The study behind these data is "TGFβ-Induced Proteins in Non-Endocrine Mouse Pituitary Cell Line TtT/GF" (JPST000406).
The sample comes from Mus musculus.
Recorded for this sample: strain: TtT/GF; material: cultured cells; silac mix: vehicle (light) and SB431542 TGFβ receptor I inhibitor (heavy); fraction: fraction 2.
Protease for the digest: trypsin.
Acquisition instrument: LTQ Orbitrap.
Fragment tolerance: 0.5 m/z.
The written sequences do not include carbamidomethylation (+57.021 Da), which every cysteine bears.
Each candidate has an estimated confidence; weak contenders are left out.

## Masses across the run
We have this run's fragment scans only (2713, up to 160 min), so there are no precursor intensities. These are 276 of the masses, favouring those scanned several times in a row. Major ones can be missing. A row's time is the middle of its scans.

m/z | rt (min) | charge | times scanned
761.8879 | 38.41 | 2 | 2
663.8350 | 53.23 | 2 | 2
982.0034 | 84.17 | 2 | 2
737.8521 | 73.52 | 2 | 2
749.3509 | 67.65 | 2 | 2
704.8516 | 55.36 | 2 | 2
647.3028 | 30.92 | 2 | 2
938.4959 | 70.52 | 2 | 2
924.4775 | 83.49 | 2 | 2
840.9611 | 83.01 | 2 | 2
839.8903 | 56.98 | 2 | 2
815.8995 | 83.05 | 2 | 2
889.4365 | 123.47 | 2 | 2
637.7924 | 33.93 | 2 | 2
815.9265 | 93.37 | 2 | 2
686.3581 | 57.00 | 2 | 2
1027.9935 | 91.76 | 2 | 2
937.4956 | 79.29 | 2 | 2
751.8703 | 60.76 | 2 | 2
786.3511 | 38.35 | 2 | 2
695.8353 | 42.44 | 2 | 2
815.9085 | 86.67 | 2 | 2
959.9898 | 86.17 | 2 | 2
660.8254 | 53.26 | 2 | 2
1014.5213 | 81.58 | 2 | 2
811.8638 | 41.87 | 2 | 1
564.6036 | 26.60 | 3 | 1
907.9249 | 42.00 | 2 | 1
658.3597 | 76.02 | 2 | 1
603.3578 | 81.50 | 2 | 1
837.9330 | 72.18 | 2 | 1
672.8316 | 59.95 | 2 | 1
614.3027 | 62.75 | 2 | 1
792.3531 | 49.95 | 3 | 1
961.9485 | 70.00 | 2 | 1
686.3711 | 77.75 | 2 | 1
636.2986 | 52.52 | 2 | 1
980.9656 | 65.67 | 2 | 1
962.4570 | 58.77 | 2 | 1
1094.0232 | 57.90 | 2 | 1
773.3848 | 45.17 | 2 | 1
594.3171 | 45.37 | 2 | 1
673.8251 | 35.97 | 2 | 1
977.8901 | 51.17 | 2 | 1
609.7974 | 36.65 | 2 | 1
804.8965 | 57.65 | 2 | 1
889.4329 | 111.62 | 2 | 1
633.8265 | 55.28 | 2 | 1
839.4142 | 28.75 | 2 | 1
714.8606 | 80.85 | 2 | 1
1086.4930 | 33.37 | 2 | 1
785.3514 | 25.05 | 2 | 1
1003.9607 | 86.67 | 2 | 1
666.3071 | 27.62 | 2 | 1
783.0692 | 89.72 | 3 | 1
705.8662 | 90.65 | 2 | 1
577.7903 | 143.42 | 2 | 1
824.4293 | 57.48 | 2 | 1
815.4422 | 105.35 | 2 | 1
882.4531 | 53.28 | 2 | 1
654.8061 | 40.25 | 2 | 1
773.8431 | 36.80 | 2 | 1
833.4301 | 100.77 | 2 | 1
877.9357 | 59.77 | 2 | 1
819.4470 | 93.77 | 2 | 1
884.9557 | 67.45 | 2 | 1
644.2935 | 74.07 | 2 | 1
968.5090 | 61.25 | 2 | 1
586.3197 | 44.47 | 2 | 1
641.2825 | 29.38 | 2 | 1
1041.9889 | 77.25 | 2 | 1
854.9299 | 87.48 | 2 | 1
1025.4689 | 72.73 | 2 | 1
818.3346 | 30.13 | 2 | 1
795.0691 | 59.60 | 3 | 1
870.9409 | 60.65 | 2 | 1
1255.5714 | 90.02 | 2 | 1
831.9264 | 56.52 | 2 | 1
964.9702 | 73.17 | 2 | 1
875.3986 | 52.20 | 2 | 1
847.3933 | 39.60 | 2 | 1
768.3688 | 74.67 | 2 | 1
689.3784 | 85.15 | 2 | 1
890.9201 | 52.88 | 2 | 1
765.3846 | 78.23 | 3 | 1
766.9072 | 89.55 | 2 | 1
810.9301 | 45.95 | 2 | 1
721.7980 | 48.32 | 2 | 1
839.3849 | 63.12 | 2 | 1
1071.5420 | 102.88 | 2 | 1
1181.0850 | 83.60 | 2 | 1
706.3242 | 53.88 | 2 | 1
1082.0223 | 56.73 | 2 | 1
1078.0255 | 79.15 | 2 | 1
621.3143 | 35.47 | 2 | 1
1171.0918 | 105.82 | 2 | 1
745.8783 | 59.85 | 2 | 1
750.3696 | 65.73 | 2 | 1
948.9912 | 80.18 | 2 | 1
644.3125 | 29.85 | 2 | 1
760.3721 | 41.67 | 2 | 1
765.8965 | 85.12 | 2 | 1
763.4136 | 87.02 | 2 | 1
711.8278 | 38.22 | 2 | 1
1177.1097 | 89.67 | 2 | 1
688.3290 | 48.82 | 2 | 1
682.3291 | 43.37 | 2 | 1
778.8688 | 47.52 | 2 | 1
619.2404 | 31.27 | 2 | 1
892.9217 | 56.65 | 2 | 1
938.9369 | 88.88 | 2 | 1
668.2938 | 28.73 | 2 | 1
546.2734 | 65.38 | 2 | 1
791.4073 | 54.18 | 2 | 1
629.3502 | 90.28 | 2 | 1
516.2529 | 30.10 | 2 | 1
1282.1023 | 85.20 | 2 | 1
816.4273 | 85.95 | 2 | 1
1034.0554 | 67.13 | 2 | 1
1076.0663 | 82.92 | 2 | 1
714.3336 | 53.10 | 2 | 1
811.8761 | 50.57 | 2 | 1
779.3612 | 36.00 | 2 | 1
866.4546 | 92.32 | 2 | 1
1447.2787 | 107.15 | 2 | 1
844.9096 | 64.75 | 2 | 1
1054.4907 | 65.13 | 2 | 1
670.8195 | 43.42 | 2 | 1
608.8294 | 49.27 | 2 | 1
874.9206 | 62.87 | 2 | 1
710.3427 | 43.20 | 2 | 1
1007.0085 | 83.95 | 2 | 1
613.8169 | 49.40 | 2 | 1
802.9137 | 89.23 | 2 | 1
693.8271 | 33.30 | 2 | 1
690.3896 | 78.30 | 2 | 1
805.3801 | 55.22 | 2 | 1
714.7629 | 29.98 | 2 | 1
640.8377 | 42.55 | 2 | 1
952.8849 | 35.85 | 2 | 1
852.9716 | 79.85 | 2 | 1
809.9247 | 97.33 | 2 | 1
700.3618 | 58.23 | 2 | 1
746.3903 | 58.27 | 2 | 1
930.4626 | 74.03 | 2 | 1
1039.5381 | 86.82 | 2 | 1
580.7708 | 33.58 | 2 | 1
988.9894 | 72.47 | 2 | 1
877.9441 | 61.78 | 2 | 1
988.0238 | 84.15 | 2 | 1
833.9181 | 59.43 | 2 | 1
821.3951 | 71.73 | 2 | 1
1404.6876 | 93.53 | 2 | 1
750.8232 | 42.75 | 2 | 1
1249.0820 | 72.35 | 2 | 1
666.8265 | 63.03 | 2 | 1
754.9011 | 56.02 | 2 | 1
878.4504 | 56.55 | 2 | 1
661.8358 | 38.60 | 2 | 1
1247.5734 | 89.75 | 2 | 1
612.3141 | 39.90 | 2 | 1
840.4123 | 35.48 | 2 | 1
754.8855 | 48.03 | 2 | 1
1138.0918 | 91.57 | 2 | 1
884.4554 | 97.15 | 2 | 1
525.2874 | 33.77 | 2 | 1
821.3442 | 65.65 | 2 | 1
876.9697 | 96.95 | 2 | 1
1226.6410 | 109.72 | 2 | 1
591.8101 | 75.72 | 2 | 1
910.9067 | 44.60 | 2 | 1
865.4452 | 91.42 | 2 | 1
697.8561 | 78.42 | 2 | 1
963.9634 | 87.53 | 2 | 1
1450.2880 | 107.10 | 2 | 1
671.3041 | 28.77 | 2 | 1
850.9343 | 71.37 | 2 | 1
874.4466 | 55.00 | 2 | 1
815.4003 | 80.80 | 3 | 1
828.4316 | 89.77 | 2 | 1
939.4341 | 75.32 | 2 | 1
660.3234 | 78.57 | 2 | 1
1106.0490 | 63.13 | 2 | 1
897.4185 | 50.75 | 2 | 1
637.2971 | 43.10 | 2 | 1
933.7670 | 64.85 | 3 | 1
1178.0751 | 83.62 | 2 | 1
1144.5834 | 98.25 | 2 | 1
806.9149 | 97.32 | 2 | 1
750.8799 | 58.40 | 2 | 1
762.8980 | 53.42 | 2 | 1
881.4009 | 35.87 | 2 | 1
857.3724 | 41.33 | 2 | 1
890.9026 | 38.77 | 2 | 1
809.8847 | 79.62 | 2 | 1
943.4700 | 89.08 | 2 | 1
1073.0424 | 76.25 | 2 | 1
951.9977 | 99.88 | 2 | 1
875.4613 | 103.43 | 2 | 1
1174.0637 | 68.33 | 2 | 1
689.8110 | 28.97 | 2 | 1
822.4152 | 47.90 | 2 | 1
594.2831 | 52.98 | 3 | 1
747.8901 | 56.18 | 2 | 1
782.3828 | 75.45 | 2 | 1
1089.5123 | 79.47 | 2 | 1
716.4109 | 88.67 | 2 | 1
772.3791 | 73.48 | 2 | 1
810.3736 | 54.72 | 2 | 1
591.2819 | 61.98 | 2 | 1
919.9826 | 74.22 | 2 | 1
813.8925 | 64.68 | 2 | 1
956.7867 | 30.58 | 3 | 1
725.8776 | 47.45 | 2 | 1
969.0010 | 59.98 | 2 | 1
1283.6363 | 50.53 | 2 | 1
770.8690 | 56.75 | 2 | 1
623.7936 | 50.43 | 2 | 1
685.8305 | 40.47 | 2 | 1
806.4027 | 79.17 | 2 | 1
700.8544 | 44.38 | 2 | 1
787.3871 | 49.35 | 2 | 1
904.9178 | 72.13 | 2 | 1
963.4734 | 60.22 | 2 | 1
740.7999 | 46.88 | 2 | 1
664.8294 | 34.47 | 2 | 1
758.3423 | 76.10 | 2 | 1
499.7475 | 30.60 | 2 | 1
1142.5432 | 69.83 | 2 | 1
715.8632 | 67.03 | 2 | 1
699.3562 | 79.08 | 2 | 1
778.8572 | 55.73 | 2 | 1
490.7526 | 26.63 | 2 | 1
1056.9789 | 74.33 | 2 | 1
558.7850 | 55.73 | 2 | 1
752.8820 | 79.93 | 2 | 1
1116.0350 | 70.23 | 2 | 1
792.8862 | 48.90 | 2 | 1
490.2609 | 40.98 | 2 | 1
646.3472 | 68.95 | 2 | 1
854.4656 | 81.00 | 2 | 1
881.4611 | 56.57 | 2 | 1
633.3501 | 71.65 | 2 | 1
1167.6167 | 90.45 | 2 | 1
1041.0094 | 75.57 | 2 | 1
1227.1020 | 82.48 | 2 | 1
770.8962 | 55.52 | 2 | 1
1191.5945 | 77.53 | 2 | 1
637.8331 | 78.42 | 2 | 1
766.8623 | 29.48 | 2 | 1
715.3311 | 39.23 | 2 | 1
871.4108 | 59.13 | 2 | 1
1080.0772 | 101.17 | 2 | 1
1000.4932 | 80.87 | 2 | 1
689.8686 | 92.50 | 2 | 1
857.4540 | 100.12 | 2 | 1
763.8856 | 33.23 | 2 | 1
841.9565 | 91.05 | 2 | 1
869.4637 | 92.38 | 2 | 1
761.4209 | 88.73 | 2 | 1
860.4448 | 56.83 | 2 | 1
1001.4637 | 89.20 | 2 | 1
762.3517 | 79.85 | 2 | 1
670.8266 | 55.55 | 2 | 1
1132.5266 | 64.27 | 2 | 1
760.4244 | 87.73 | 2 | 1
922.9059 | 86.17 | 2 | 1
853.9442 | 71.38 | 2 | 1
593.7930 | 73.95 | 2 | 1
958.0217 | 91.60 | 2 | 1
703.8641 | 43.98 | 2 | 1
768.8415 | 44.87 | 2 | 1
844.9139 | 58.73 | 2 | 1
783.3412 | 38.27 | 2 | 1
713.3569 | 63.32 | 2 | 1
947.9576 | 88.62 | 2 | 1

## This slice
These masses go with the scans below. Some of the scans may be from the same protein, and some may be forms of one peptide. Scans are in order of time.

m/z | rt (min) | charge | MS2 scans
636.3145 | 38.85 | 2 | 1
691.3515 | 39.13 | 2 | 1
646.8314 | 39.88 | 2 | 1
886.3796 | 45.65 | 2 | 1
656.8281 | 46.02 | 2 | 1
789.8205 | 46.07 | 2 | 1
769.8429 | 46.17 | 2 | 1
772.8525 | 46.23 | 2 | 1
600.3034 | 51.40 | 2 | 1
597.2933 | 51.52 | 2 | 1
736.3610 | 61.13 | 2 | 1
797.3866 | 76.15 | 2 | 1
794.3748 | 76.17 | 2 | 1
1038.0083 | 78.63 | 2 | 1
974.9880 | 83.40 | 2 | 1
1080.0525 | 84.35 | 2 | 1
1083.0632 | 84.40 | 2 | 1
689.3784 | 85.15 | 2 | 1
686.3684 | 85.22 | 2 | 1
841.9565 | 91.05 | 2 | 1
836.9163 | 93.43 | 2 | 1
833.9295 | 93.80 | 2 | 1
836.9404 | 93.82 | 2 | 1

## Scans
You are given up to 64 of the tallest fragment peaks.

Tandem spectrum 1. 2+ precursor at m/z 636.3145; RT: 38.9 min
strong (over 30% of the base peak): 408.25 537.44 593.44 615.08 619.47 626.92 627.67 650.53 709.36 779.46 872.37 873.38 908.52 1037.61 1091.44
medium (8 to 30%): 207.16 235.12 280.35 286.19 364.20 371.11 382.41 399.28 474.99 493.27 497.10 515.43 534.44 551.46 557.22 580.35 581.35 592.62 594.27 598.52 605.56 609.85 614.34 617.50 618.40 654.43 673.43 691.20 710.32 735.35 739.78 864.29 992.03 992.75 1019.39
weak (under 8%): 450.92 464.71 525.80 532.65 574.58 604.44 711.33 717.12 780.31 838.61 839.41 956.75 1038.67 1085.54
Candidate: YAEEELEQVR(+6.02)
Confidence: almost certain, 99%
Lower-ranked matches: -
From: Stromal interaction molecule 1 (Stim1, P70302)
Marked peaks:
mz,ion
280.35,y_2 +VR(+6.02)
408.25,y_3 +Q
537.44,y_4 +E
650.53,y_5 +L
779.46,y_6 +E
908.52,y_7 +E
1037.61,y_8 +E
235.12,b_2 +YA
364.20,b_3 +E
493.27,b_4 +E
735.35,b_6 +EL
864.29,b_7 +E
1091.44,b_9 +QV
604.44,b_5-H2O
207.16,a_2
627.67,precursor-H2O++
780.31,y_6 isotope
1038.67,y_8 isotope

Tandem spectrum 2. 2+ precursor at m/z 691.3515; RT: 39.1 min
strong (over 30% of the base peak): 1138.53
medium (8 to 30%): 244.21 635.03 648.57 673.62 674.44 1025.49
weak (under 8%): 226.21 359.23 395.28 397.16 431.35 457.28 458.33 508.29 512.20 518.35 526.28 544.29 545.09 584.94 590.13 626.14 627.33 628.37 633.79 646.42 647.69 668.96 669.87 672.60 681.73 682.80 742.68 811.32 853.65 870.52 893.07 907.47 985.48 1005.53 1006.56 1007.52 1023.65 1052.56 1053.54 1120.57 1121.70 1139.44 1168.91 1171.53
Candidate: LPGEDQNGLVDPK
Confidence: almost certain, 99%
Lower-ranked matches: -
From: Protein prune homolog 2 (Prune2, Q52KR3)
Marked peaks:
mz,ion
244.21,y_2 +PK
359.23,y_3 +D
628.37,y_6 +GLV
870.52,y_8 +QN
985.48,y_9 +D
1171.53,y_11 +GE
635.03,y_12++ +P
512.20,b_5
811.32,b_8 +QNG
1023.65,b_10 +LV
1138.53,b_11 +D
226.21,y_2-H2O
1005.53,b_10-H2O
1120.57,b_11-H2O
1121.70,b_11-H2O isotope
1139.44,b_11 isotope

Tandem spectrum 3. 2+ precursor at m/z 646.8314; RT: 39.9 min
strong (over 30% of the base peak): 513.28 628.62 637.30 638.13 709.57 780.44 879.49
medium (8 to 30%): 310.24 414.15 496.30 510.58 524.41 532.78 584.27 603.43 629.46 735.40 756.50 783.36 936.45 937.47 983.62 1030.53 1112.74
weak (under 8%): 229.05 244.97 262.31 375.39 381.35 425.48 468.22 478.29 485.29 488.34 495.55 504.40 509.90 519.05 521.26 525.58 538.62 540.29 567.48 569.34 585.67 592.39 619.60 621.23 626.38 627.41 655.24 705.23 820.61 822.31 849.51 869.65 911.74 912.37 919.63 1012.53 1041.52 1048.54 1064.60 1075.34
Candidate: DLGQVAAQEAER(+6.02)
Confidence: almost certain, 99%
Lower-ranked matches: -
From: Methylthioribose-1-phosphate isomerase (Mri1, Q9CQT1)
Marked peaks:
mz,ion
310.24,y_2 +ER(+6.02)
381.35,y_3 +A
510.58,y_4 +E
709.57,y_6 +AQ
780.44,y_7 +A
879.49,y_8 +V
504.40,y_9++ +Q
1064.60,y_10 +G
532.78,y_10++
229.05,b_2 +DL
414.15,b_4 +GQ
513.28,b_5 +V
584.27,b_6 +A
655.24,b_7 +A
783.36,b_8 +Q
912.37,b_9 +E
983.62,b_10 +A
1112.74,b_11 +E
621.23,y_5-NH3
496.30,b_5-NH3
485.29,a_5
627.41,a_7
638.13,precursor-H2O++

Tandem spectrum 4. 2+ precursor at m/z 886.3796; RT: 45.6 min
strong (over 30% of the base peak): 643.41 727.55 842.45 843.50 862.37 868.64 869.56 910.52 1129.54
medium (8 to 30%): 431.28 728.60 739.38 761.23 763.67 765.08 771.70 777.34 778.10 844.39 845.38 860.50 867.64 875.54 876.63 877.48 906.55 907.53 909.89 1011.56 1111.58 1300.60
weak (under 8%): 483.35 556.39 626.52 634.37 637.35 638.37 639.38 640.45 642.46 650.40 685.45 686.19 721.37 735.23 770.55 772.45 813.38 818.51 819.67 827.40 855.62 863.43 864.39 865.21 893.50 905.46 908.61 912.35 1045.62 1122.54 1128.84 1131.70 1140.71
Candidate: DINECETPGICMNGR(+6.02)
Confidence: almost certain, 99%
Lower-ranked matches: -
From: Fibrillin-1 (Fbn1, Q61554)
Marked peaks:
mz,ion
483.35,y_4
643.41,y_5 +C
813.38,y_7 +GI
910.52,y_8 +P
1011.56,y_9 +T
1140.71,y_10 +E
1300.60,y_11 +C
772.45,y_13++ +NE
761.23,b_6
862.37,b_7 +T
1129.54,b_10 +PGI
739.38,y_6-NH3
893.50,y_8-NH3
1122.54,y_10-H2O
845.38,b_7-NH3
1111.58,b_10-H2O
863.43,b_7 isotope

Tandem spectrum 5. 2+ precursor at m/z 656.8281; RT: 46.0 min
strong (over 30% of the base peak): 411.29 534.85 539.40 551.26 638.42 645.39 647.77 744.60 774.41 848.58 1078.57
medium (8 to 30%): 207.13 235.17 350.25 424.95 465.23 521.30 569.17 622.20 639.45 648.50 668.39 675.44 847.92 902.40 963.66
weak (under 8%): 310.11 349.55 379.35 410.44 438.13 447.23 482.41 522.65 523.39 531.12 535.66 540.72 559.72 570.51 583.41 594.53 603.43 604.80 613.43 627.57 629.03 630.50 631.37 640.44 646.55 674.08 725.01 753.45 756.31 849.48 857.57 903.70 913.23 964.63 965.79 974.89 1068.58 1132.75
Candidate: SFDDPIVQTER(+6.02)
Confidence: almost certain, 99%
Lower-ranked matches: -
From: Heat shock 70 kDa protein 4L (Hspa4l, P48722)
Marked peaks:
mz,ion
310.11,y_2 +ER(+6.02)
411.29,y_3 +T
539.40,y_4 +Q
638.42,y_5 +V
848.58,y_7 +PI
424.95,y_7++
963.66,y_8 +D
482.41,y_8++
1078.57,y_9 +D
613.43,y_10++ +F
235.17,b_2 +SF
350.25,b_3 +D
465.23,b_4 +D
675.44,b_6 +PI
774.41,b_7 +V
902.40,b_8 +Q
521.30,y_4-H2O
447.23,b_4-H2O
207.13,a_2
647.77,precursor-H2O++
639.45,y_5 isotope
849.48,y_7 isotope
964.63,y_8 isotope

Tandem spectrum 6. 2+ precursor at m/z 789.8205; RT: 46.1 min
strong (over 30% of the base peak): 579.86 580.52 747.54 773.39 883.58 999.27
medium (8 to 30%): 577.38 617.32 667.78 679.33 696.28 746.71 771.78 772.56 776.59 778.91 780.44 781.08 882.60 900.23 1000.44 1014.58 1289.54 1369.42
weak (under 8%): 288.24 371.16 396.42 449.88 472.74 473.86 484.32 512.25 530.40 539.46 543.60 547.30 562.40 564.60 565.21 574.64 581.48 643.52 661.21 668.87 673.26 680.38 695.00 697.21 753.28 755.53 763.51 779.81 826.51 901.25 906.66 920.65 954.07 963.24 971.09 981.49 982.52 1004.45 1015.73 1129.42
Candidate: CECDMGFVPSADGK(+6.02)
Confidence: almost certain, 99%
Lower-ranked matches: -
From: Fibrillin-1 (Fbn1, Q61554)
Marked peaks:
mz,ion
580.52,y_6
679.33,y_7 +V
826.51,y_8 +F
883.58,y_9 +G
1014.58,y_10 +M
1129.42,y_11 +D
1289.54,y_12 +C
696.28,b_5
753.28,b_6 +G
900.23,b_7 +F
999.27,b_8 +V
1369.42,b_12
562.40,y_6-H2O
661.21,y_7-H2O
781.08,precursor-H2O++
581.48,y_6 isotope
680.38,y_7 isotope
697.21,b_5 isotope
901.25,b_7 isotope
1000.44,b_8 isotope
1015.73,y_10 isotope

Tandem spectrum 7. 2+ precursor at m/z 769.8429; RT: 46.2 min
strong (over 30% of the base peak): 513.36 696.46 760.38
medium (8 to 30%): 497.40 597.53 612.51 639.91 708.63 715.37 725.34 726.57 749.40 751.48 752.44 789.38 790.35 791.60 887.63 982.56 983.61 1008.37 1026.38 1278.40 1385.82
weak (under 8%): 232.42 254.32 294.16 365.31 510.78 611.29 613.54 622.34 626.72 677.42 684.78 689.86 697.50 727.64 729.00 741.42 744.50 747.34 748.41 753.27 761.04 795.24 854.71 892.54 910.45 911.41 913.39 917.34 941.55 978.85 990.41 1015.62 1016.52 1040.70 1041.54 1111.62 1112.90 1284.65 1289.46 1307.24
Candidate: YDDEECTLPIAGR
Confidence: almost certain, 99%
Lower-ranked matches: -
From: Fibrillin-1 (Fbn1, Q61554)
Marked peaks:
mz,ion
513.36,y_5
887.63,y_8 +CTL
1016.52,y_9 +E
913.39,b_7
1026.38,b_8 +L
1008.37,b_8-H2O
1289.46,b_11-H2O
760.38,precursor-H2O++

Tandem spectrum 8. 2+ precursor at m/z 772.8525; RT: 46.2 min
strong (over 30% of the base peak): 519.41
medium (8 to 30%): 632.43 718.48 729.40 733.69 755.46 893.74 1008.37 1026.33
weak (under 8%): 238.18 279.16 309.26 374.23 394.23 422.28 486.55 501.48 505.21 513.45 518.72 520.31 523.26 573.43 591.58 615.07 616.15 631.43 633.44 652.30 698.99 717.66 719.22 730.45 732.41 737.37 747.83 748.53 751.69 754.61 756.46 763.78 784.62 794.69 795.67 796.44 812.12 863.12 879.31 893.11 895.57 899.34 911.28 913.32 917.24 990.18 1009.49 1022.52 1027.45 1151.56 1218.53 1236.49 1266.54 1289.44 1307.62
Compared with scan 7, this peptide measures about 6.02 Da heavier. Shared peaks include that scan's b_7 and b_8. Moved by the same mass: scan 7's y_5 to 519.41, y_8 to 893.74, y_9 to 1022.52.
Candidate: YDDEECTLPIAGR(+6.02)
Confidence: almost certain, 99%
Lower-ranked matches: -
From: Fibrillin-1 (Fbn1, Q61554)
Marked peaks:
mz,ion
238.18,y_2 +GR(+6.02)
309.26,y_3 +A
519.41,y_5 +PI
632.43,y_6 +L
733.69,y_7 +T
893.74,y_8 +C
1022.52,y_9 +E
1266.54,y_11 +DE
523.26,b_4
652.30,b_5 +E
913.32,b_7 +CT
1026.33,b_8 +L
1236.49,b_10 +PI
1307.62,b_11 +A
501.48,y_5-H2O
1008.37,b_8-H2O
1218.53,b_10-H2O
520.31,y_5 isotope
633.44,y_6 isotope
1009.49,b_8-H2O isotope
1027.45,b_8 isotope

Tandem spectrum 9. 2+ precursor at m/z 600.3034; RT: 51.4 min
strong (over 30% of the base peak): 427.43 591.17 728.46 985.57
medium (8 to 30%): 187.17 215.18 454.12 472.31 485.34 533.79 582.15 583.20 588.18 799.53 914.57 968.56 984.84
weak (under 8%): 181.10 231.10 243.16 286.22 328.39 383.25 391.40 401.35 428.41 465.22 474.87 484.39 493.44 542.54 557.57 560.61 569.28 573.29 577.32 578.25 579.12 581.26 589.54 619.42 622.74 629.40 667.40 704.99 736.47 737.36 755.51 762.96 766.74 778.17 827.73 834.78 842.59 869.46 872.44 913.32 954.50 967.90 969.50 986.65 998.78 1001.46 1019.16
Candidate: TLADAEGDVFR(+6.02)
Confidence: almost certain, 99%
Lower-ranked matches: -
From: Methylmalonate-semialdehyde/malonate-semialdehyde dehydrogenase [acylating], mitochondrial (Aldh6a1, Q9EQ20)
Marked peaks:
mz,ion
328.39,y_2 +FR(+6.02)
427.43,y_3 +V
542.54,y_4 +D
728.46,y_6 +EG
799.53,y_7 +A
914.57,y_8 +D
985.57,y_9 +A
215.18,b_2 +TL
286.22,b_3 +A
401.35,b_4 +D
472.31,b_5 +A
872.44,b_9
968.56,y_9-NH3
383.25,b_4-H2O
755.51,b_8-H2O
1001.46,b_10-H2O
187.17,a_2
591.17,precursor-H2O++
428.41,y_3 isotope
969.50,y_9-NH3 isotope
986.65,y_9 isotope

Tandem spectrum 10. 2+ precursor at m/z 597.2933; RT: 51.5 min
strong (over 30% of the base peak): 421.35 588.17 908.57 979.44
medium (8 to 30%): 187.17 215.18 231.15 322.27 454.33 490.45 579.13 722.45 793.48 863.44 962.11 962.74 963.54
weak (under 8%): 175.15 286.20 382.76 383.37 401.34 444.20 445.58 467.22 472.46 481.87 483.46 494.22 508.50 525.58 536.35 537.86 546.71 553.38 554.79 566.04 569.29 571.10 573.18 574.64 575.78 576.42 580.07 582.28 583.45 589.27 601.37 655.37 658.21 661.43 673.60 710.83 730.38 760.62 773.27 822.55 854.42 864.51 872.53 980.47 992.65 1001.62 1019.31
Against scan 9, this peptide measures about 6.02 Da lighter. Recurring here: scan 9's b_2, b_3, b_4, b_5 and b_9. Moved by the same mass: scan 9's y_2 to 322.27, y_3 to 421.35, y_4 to 536.35, y_6 to 722.45, y_7 to 793.48.
Candidate: TLADAEGDVFR
Confidence: almost certain, 99%
Lower-ranked matches: -
From: Methylmalonate-semialdehyde/malonate-semialdehyde dehydrogenase [acylating], mitochondrial (Aldh6a1, Q9EQ20)
Marked peaks:
mz,ion
175.15,y_1 +R
322.27,y_2 +F
421.35,y_3 +V
536.35,y_4 +D
722.45,y_6 +EG
793.48,y_7 +A
908.57,y_8 +D
979.44,y_9 +A
490.45,y_9++
215.18,b_2 +TL
286.20,b_3 +A
401.34,b_4 +D
472.46,b_5 +A
601.37,b_6 +E
872.53,b_9 +GDV
576.42,y_5-NH3
383.37,b_4-H2O
454.33,b_5-H2O
583.45,b_6-H2O
854.42,b_9-H2O
1001.62,b_10-H2O
187.17,a_2
588.17,precursor-H2O++
980.47,y_9 isotope

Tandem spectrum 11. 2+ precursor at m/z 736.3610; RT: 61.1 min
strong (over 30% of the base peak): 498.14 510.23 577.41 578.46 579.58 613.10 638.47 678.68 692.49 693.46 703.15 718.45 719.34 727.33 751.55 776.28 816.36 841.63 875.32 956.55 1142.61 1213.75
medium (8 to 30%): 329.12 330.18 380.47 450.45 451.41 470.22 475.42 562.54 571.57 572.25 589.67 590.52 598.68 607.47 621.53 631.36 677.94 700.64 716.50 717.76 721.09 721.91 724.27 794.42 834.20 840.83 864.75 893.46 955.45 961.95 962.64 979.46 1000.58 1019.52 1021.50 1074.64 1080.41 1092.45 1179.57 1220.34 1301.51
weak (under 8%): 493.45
Candidate: EEAWDYVQAQVK(+6.02)
Confidence: almost certain, 99%
Lower-ranked matches: -
From: CD82 antigen (Cd82, P40237)
Marked peaks:
mz,ion
380.47,y_3 +QVK(+6.02)
451.41,y_4 +A
579.58,y_5 +Q
678.68,y_6 +V
841.63,y_7 +Y
956.55,y_8 +D
1142.61,y_9 +W
572.25,y_9++
1213.75,y_10 +A
607.47,y_10++
330.18,b_3 +EEA
631.36,b_5 +WD
794.42,b_6 +Y
893.46,b_7 +V
1021.50,b_8 +Q
1092.45,b_9 +A
1074.64,b_9-H2O
727.33,precursor-H2O++

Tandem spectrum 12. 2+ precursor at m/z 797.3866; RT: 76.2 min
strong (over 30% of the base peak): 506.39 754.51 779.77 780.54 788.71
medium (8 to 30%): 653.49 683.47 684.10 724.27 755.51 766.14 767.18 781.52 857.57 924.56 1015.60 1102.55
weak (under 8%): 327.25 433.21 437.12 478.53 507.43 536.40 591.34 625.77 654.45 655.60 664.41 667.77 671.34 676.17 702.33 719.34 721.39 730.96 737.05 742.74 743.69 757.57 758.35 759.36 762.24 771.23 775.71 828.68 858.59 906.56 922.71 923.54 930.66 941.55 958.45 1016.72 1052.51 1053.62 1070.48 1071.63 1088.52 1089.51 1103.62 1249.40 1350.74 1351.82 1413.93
Candidate: QDTFSGTGFFPLDR(+6.02)
Confidence: almost certain, 99%
Lower-ranked matches: -
From: Ubiquitin carboxyl-terminal hydrolase 15 (Usp15, Q8R5H1)
Marked peaks:
mz,ion
506.39,y_4
653.49,y_5 +F
857.57,y_7 +GF
1015.60,y_9 +GT
1102.55,y_10 +S
1350.74,y_12 +TF
1088.52,b_10
327.25,b_3-H2O
719.34,b_7-H2O
923.54,b_9-H2O
924.56,b_9-NH3
1070.48,b_10-H2O
788.71,precursor-H2O++
507.43,y_4 isotope
654.45,y_5 isotope
858.59,y_7 isotope
1016.72,y_9 isotope
1103.62,y_10 isotope

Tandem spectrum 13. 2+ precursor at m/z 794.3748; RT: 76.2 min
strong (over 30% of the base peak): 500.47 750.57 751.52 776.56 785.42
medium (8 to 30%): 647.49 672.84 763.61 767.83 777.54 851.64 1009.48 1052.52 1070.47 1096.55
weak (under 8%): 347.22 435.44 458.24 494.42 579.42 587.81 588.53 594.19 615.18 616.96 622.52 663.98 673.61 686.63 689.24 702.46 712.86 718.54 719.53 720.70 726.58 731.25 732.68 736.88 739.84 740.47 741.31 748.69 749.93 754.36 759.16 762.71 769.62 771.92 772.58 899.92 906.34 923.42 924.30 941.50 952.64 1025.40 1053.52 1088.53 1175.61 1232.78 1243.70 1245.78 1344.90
Relative to scan 12, the neutral mass is about 6.02 Da lighter. Recurring here: that scan's b_10. Shifted by that mass: scan 12's y_4 to 500.47, y_5 to 647.49, y_7 to 851.64, y_9 to 1009.48, y_10 to 1096.55.
Candidate: QDTFSGTGFFPLDR
Confidence: almost certain, 99%
Lower-ranked matches: -
From: Ubiquitin carboxyl-terminal hydrolase 15 (Usp15, Q8R5H1)
Marked peaks:
mz,ion
500.47,y_4
647.49,y_5 +F
851.64,y_7 +GF
952.64,y_8 +T
1009.48,y_9 +G
1096.55,y_10 +S
1243.70,y_11 +F
1344.90,y_12 +T
672.84,y_12++
579.42,b_5
941.50,b_9
1088.53,b_10 +F
719.53,b_7-H2O
923.42,b_9-H2O
1070.47,b_10-H2O
776.56,y_6-H2O or b_8-H2O
785.42,precursor-H2O++
924.30,b_9-H2O isotope

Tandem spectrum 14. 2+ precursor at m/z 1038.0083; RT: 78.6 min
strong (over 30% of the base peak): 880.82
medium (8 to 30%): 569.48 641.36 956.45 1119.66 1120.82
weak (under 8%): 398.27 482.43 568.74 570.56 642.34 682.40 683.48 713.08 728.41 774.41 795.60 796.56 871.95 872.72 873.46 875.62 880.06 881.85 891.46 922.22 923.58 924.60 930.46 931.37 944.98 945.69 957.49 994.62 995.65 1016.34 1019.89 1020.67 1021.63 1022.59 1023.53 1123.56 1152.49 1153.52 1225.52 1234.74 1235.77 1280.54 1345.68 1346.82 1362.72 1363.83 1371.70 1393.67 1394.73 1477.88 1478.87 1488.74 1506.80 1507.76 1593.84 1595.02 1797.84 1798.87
Candidate: GEEPGQDQDPVQLLSGFPR(+6.02)
Confidence: almost certain, 99%
Lower-ranked matches: -
From: UBX domain-containing protein 1 (Ubxn1, Q922Y1)
Marked peaks:
mz,ion
482.43,y_4
569.48,y_5 +S
682.40,y_6 +L
795.60,y_7 +L
923.58,y_8 +Q
1119.66,y_10 +PV
1234.74,y_11 +D
1362.72,y_12 +Q
1477.88,y_13 +D
880.82,y_16++ +PGQ
944.98,y_17++ +E
956.45,b_9
1152.49,b_11 +PV
1280.54,b_12 +Q
1393.67,b_13 +L
1506.80,b_14 +L
1593.84,b_15 +S
1797.84,b_17 +GF
1488.74,b_14-H2O
570.56,y_5 isotope
683.48,y_6 isotope
796.56,y_7 isotope
924.60,y_8 isotope
957.49,b_9 isotope
1120.82,y_10 isotope
1153.52,b_11 isotope
1235.77,y_11 isotope
1363.83,y_12 isotope
1394.73,b_13 isotope
1507.76,b_14 isotope
1595.02,b_15 isotope

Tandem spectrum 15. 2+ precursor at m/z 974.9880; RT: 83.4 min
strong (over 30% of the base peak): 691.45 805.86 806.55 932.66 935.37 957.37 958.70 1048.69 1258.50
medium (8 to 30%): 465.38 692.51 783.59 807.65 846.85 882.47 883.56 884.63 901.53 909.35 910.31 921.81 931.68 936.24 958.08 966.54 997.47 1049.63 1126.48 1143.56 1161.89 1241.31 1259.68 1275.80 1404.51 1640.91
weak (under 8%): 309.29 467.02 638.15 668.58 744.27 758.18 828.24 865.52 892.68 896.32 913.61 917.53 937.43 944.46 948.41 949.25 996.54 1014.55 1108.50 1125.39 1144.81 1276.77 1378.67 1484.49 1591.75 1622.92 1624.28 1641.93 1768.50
Candidate: WASSLENLLEDPEGVQR(+6.02)
Confidence: almost certain, 99%
Lower-ranked matches: -
From: Regulator of G-protein signaling 10 (Rgs10, Q9CQE5)
Marked peaks:
mz,ion
309.29,y_2 +QR(+6.02)
465.38,y_4 +GV
691.45,y_6 +PE
806.55,y_7 +D
935.37,y_8 +E
1048.69,y_9 +L
1161.89,y_10 +L
1275.80,y_11 +N
1404.51,y_12 +E
846.85,y_15++ +SSL
901.53,b_8
1014.55,b_9 +L
1143.56,b_10 +E
1258.50,b_11 +D
1640.91,b_15
917.53,y_8-H2O
884.63,b_8-NH3
996.54,b_9-H2O
997.47,b_9-NH3
1126.48,b_10-NH3
1622.92,b_15-H2O
692.51,y_6 isotope
807.65,y_7 isotope
936.24,y_8 isotope
1049.63,y_9 isotope
1259.68,b_11 isotope
1276.77,y_11 isotope
1641.93,b_15 isotope

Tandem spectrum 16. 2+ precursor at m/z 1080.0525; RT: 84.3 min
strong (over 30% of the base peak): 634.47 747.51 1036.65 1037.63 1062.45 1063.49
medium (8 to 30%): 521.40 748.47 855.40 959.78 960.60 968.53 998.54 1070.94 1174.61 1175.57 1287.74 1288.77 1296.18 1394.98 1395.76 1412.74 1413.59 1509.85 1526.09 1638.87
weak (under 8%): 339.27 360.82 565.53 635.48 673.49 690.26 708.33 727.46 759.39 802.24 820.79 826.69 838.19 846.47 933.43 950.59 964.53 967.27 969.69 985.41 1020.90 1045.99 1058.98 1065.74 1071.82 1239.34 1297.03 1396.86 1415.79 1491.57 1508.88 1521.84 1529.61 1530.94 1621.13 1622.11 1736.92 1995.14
Candidate: QLDSDANQLSQLVILDQMK
Confidence: almost certain, 99%
Lower-ranked matches: -
From: Protein prune homolog 2 (Prune2, Q52KR3)
Marked peaks:
mz,ion
521.40,y_4
634.47,y_5 +L
747.51,y_6 +I
846.47,y_7 +V
1174.61,y_10 +SQL
1287.74,y_11 +L
1415.79,y_12 +Q
985.41,b_9
1412.74,b_13
1526.09,b_14 +I
1638.87,b_15 +L
950.59,y_17-H2O++
339.27,b_3-H2O
727.46,b_7-NH3
855.40,b_8-NH3
968.53,b_9-NH3
1394.98,b_13-H2O
1395.76,b_13-NH3
1508.88,b_14-NH3
1621.13,b_15-H2O
1736.92,b_16-NH3
1995.14,b_18-H2O
959.78,y_8 or y_17++
635.48,y_5 isotope
748.47,y_6 isotope
969.69,b_9-NH3 isotope
1288.77,y_11 isotope
1396.86,b_13-NH3 isotope
1622.11,b_15-H2O isotope

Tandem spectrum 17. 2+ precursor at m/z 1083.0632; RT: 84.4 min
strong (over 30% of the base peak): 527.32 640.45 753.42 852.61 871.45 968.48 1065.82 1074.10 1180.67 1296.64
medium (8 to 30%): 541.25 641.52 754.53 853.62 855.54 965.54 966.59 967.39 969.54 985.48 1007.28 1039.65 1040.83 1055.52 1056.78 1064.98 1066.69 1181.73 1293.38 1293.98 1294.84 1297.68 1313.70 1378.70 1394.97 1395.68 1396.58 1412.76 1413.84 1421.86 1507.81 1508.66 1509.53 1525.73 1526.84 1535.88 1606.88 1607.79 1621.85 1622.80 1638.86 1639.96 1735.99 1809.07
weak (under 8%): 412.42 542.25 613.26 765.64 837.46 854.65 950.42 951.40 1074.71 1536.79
Compared with scan 16, the neutral mass is about 6.02 Da heavier. The peaks in common include scan 16's b_9, b_13, b_14 and b_15. Moved by the same mass: scan 16's y_4 to 527.32, y_5 to 640.45, y_6 to 753.42, y_7 to 852.61, y_10 to 1180.67.
Candidate: QLDSDANQLSQLVILDQMK(+6.02)
Confidence: almost certain, 99%
Lower-ranked matches: -
From: Protein prune homolog 2 (Prune2, Q52KR3)
Marked peaks:
mz,ion
412.42,y_3 +QMK(+6.02)
527.32,y_4 +D
640.45,y_5 +L
753.42,y_6 +I
852.61,y_7 +V
965.54,y_8 +L
1180.67,y_10 +SQ
1293.98,y_11 +L
1421.86,y_12 +Q
1535.88,y_13 +N
1606.88,y_14 +A
1809.07,y_16 +SD
985.48,b_9
1313.70,b_12 +SQL
1412.76,b_13 +V
1525.73,b_14 +I
1638.86,b_15 +L
541.25,b_5-H2O
613.26,b_6-NH3
855.54,b_8-NH3
967.39,b_9-H2O
968.48,b_9-NH3
1055.52,b_10-NH3
1296.64,b_12-NH3
1395.68,b_13-NH3
1507.81,b_14-H2O
1508.66,b_14-NH3
1621.85,b_15-NH3
1735.99,b_16-H2O
1074.10,precursor-H2O++
641.52,y_5 isotope
754.53,y_6 isotope
853.62,y_7 isotope
966.59,y_8 isotope
969.54,b_9-NH3 isotope
1181.73,y_10 isotope
1294.84,y_11 isotope
1297.68,b_12-NH3 isotope
1396.58,b_13-NH3 isotope
1413.84,b_13 isotope
1509.53,b_14-NH3 isotope
1526.84,b_14 isotope
1536.79,y_13 isotope
1607.79,y_14 isotope
1622.80,b_15-NH3 isotope
1639.96,b_15 isotope

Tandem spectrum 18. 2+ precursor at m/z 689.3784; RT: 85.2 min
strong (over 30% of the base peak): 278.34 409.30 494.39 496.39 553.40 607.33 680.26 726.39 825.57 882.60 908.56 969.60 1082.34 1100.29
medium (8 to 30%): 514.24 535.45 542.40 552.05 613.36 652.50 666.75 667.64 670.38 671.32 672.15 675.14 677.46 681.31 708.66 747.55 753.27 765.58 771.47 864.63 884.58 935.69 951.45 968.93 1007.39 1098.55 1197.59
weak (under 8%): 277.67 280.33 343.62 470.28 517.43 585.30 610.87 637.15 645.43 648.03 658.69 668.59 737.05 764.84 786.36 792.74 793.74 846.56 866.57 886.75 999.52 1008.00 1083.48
Candidate: DLDVAVLVGSMPR(+6.02)
Confidence: almost certain, 99%
Lower-ranked matches: -
From: Malate dehydrogenase, cytoplasmic (Mdh1, P14152)
Marked peaks:
mz,ion
278.34,y_2 +PR(+6.02)
409.30,y_3 +M
496.39,y_4 +S
553.40,y_5 +G
652.50,y_6 +V
765.58,y_7 +L
864.63,y_8 +V
935.69,y_9 +A
514.24,b_5
613.36,b_6 +V
726.39,b_7 +L
825.57,b_8 +V
882.60,b_9 +G
969.60,b_10 +S
1197.59,b_12 +MP
535.45,y_5-H2O
747.55,y_7-H2O
846.56,y_8-H2O
680.26,precursor-H2O++

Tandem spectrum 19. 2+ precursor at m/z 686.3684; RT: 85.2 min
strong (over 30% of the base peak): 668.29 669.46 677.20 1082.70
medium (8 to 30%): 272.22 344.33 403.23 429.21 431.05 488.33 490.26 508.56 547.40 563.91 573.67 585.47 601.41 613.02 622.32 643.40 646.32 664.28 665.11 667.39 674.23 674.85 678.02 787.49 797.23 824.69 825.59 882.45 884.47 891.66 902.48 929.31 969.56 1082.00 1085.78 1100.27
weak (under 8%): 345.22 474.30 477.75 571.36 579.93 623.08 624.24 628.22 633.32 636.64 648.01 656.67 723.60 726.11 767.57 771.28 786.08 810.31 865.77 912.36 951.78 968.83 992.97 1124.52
Against scan 18, this peptide measures about 6.02 Da lighter. The peaks in common include scan 18's b_8, b_9 and b_10. Shifted by that mass: that scan's y_2 to 272.22, y_3 to 403.23, y_4 to 490.26, y_5 to 547.40, y_6 to 646.32.
Candidate: DLDVAVLVGSMPR
Confidence: almost certain, 99%
Lower-ranked matches: -
From: Malate dehydrogenase, cytoplasmic (Mdh1, P14152)
Marked peaks:
mz,ion
272.22,y_2 +PR
403.23,y_3 +M
490.26,y_4 +S
547.40,y_5 +G
646.32,y_6 +V
929.31,y_9 +AVL
344.33,b_3 +DLD
825.59,b_8
882.45,b_9 +G
969.56,b_10 +S
628.22,y_6-H2O
1082.70,b_11-H2O
677.20,precursor-H2O++

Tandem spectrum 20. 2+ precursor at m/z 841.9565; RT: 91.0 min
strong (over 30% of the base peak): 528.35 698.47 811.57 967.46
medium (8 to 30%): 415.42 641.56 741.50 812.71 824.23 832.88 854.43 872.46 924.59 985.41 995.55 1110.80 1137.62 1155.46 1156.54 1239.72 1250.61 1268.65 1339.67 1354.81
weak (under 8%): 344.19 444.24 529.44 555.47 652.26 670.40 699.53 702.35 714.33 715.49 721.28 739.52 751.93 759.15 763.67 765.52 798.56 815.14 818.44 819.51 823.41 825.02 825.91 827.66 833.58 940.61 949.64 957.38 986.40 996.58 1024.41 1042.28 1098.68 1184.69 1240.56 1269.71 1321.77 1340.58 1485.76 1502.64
Candidate: GLGTDEDAIIGILAYR(+6.02)
Confidence: almost certain, 99%
Lower-ranked matches: -
From: Annexin A4 (Anxa4, P97429)
Marked peaks:
mz,ion
344.19,y_2 +YR(+6.02)
415.42,y_3 +A
528.35,y_4 +L
641.56,y_5 +I
698.47,y_6 +G
811.57,y_7 +I
924.59,y_8 +I
995.55,y_9 +A
1110.80,y_10 +D
1239.72,y_11 +E
1354.81,y_12 +D
444.24,b_5
759.15,b_8 +EDA
872.46,b_9 +I
985.41,b_10 +I
1155.46,b_12 +GI
1268.65,b_13 +L
1339.67,b_14 +A
1502.64,b_15 +Y
670.40,b_7-H2O
741.50,b_8-H2O
854.43,b_9-H2O
967.46,b_10-H2O
1024.41,b_11-H2O
1137.62,b_12-H2O
1250.61,b_13-H2O
1321.77,b_14-H2O
832.88,precursor-H2O++
529.44,y_4 isotope
699.53,y_6 isotope
812.71,y_7 isotope
986.40,b_10 isotope
996.58,y_9 isotope
1156.54,b_12 isotope
1240.56,y_11 isotope
1269.71,b_13 isotope
1340.58,b_14 isotope

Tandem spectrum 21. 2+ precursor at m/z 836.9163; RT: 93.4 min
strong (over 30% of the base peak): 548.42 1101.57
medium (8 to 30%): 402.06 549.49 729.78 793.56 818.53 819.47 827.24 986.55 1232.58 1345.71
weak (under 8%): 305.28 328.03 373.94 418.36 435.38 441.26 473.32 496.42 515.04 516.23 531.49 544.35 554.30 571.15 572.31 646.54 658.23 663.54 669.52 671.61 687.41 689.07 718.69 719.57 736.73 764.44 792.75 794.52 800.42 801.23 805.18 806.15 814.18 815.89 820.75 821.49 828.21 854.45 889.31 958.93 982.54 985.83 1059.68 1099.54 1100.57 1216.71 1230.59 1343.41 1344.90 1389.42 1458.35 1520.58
Candidate: TIILMDPFDDDLMK(+6.02)
Confidence: almost certain, 99%
Lower-ranked matches: -
From: Long-chain-fatty-acid--CoA ligase 5 (Acsl5, Q8JZR0)
Marked peaks:
mz,ion
889.31,y_7
986.55,y_8 +P
1101.57,y_9 +D
1232.58,y_10 +M
1345.71,y_11 +L
729.78,y_12++ +I
441.26,b_4
572.31,b_5 +M
687.41,b_6 +D
554.30,b_5-H2O
544.35,a_5

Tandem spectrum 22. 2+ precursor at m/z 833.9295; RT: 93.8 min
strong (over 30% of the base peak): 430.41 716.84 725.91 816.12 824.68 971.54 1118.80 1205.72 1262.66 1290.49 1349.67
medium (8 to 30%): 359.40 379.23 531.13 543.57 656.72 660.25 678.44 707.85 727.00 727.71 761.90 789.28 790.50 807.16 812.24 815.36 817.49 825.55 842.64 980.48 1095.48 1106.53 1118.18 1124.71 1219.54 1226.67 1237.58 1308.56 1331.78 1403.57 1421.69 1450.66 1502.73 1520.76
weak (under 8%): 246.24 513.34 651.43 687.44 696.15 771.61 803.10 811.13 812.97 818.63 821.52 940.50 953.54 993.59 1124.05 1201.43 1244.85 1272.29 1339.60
Candidate: SETSGSFEDALLAIVK
Confidence: almost certain, 99%
Lower-ranked matches: -
From: Annexin A4 (Anxa4, P97429)
Marked peaks:
mz,ion
246.24,y_2 +VK
359.40,y_3 +I
430.41,y_4 +A
543.57,y_5 +L
656.72,y_6 +L
727.71,y_7 +A
842.64,y_8 +D
971.54,y_9 +E
1118.80,y_10 +F
1205.72,y_11 +S
1262.66,y_12 +G
1349.67,y_13 +S
1450.66,y_14 +T
725.91,y_14++
790.50,y_15++ +E
696.15,b_7
940.50,b_9 +ED
1124.71,b_11 +AL
1237.58,b_12 +L
1308.56,b_13 +A
1421.69,b_14 +I
1520.76,b_15 +V
953.54,y_9-H2O
1244.85,y_12-H2O
1331.78,y_13-H2O
531.13,b_6-H2O
678.44,b_7-H2O
993.59,b_10-H2O
1106.53,b_11-H2O
1219.54,b_12-H2O
1290.49,b_13-H2O
1403.57,b_14-H2O
1502.73,b_15-H2O
824.68,precursor-H2O++

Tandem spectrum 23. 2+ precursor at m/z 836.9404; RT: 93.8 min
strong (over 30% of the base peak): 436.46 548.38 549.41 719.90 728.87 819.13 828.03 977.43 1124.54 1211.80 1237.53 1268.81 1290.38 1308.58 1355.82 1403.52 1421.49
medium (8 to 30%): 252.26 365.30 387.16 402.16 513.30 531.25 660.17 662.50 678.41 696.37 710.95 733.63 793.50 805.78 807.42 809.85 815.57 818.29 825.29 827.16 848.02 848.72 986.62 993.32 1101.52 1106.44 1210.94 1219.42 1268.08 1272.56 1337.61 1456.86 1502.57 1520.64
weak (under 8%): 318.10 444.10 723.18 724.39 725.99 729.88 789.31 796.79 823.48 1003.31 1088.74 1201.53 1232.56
Compared with scan 22, this peptide measures about 6.02 Da heavier. The peaks in common include that scan's b_7, b_12, b_13, b_14 and b_15. Shifted by that mass: scan 22's y_2 to 252.26, y_3 to 365.30, y_4 to 436.46, y_5 to 549.41, y_6 to 662.50.
Candidate: SETSGSFEDALLAIVK(+6.02)
Confidence: almost certain, 99%
Lower-ranked matches: -
From: Annexin A4 (Anxa4, P97429)
Marked peaks:
mz,ion
252.26,y_2 +VK(+6.02)
365.30,y_3 +I
436.46,y_4 +A
549.41,y_5 +L
662.50,y_6 +L
733.63,y_7 +A
848.72,y_8 +D
977.43,y_9 +E
1211.80,y_11 +SF
1268.81,y_12 +G
1355.82,y_13 +S
1456.86,y_14 +T
728.87,y_14++
793.50,y_15++ +E
318.10,b_3 +SET
696.37,b_7
825.29,b_8 +E
1237.53,b_12
1308.58,b_13 +A
1421.49,b_14 +I
1520.64,b_15 +V
387.16,b_4-H2O
444.10,b_5-H2O
531.25,b_6-H2O
807.42,b_8-H2O
993.32,b_10-H2O
1106.44,b_11-H2O
1219.42,b_12-H2O
678.41,b_7-H2O or y_13++
1124.54,y_10 or b_11
828.03,precursor-H2O++

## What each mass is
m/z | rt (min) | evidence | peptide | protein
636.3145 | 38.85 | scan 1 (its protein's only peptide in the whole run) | YAEEELEQVR(+6.02) | Stim1 (rests on one peptide)
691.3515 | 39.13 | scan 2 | LPGEDQNGLVDPK | Prune2
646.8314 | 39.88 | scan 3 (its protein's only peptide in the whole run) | DLGQVAAQEAER(+6.02) | Mri1 (rests on one peptide)
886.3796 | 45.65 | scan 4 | DINECETPGICMNGR(+6.02) | Fbn1
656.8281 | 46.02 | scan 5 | SFDDPIVQTER(+6.02) | Hspa4l
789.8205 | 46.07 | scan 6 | CECDMGFVPSADGK(+6.02) | Fbn1
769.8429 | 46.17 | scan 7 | YDDEECTLPIAGR | Fbn1
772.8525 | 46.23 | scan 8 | YDDEECTLPIAGR(+6.02) | Fbn1
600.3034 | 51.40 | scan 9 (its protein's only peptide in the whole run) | TLADAEGDVFR(+6.02) | Aldh6a1 (rests on one peptide)
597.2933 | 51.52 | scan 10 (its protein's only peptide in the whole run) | TLADAEGDVFR | Aldh6a1 (rests on one peptide)
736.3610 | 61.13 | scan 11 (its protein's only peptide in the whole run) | EEAWDYVQAQVK(+6.02) | Cd82 (rests on one peptide)
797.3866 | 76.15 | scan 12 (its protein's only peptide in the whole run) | QDTFSGTGFFPLDR(+6.02) | Usp15 (rests on one peptide)
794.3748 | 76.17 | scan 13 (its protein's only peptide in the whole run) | QDTFSGTGFFPLDR | Usp15 (rests on one peptide)
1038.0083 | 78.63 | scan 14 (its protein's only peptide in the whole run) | GEEPGQDQDPVQLLSGFPR(+6.02) | Ubxn1 (rests on one peptide)
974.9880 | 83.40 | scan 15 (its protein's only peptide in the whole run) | WASSLENLLEDPEGVQR(+6.02) | Rgs10 (rests on one peptide)
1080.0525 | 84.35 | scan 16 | QLDSDANQLSQLVILDQMK | Prune2
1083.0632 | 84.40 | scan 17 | QLDSDANQLSQLVILDQMK(+6.02) | Prune2
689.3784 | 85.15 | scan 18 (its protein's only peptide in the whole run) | DLDVAVLVGSMPR(+6.02) | Mdh1 (rests on one peptide)
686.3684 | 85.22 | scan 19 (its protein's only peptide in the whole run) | DLDVAVLVGSMPR | Mdh1 (rests on one peptide)
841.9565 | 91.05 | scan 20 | GLGTDEDAIIGILAYR(+6.02) | Anxa4
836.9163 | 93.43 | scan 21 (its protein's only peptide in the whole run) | TIILMDPFDDDLMK(+6.02) | Acsl5 (rests on one peptide)
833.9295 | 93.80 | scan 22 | SETSGSFEDALLAIVK | Anxa4
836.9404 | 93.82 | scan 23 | SETSGSFEDALLAIVK(+6.02) | Anxa4

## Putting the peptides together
- Scans 2, 16 and 17: 2 peptides of Protein prune homolog 2 (Prune2, Q52KR3). These scans cover residues 892-904 and 1897-1915 of its 3084 residues.
- Scans 4, 6, 7 and 8: 3 peptides of Fibrillin-1 (Fbn1, Q61554). These scans cover residues 615-629, 964-976 and 1431-1444 of its 2873 residues.
- Scans 20, 22 and 23: 2 peptides of Annexin A4 (Anxa4, P97429). These scans cover residues 29-44 and 226-241 of its 319 residues.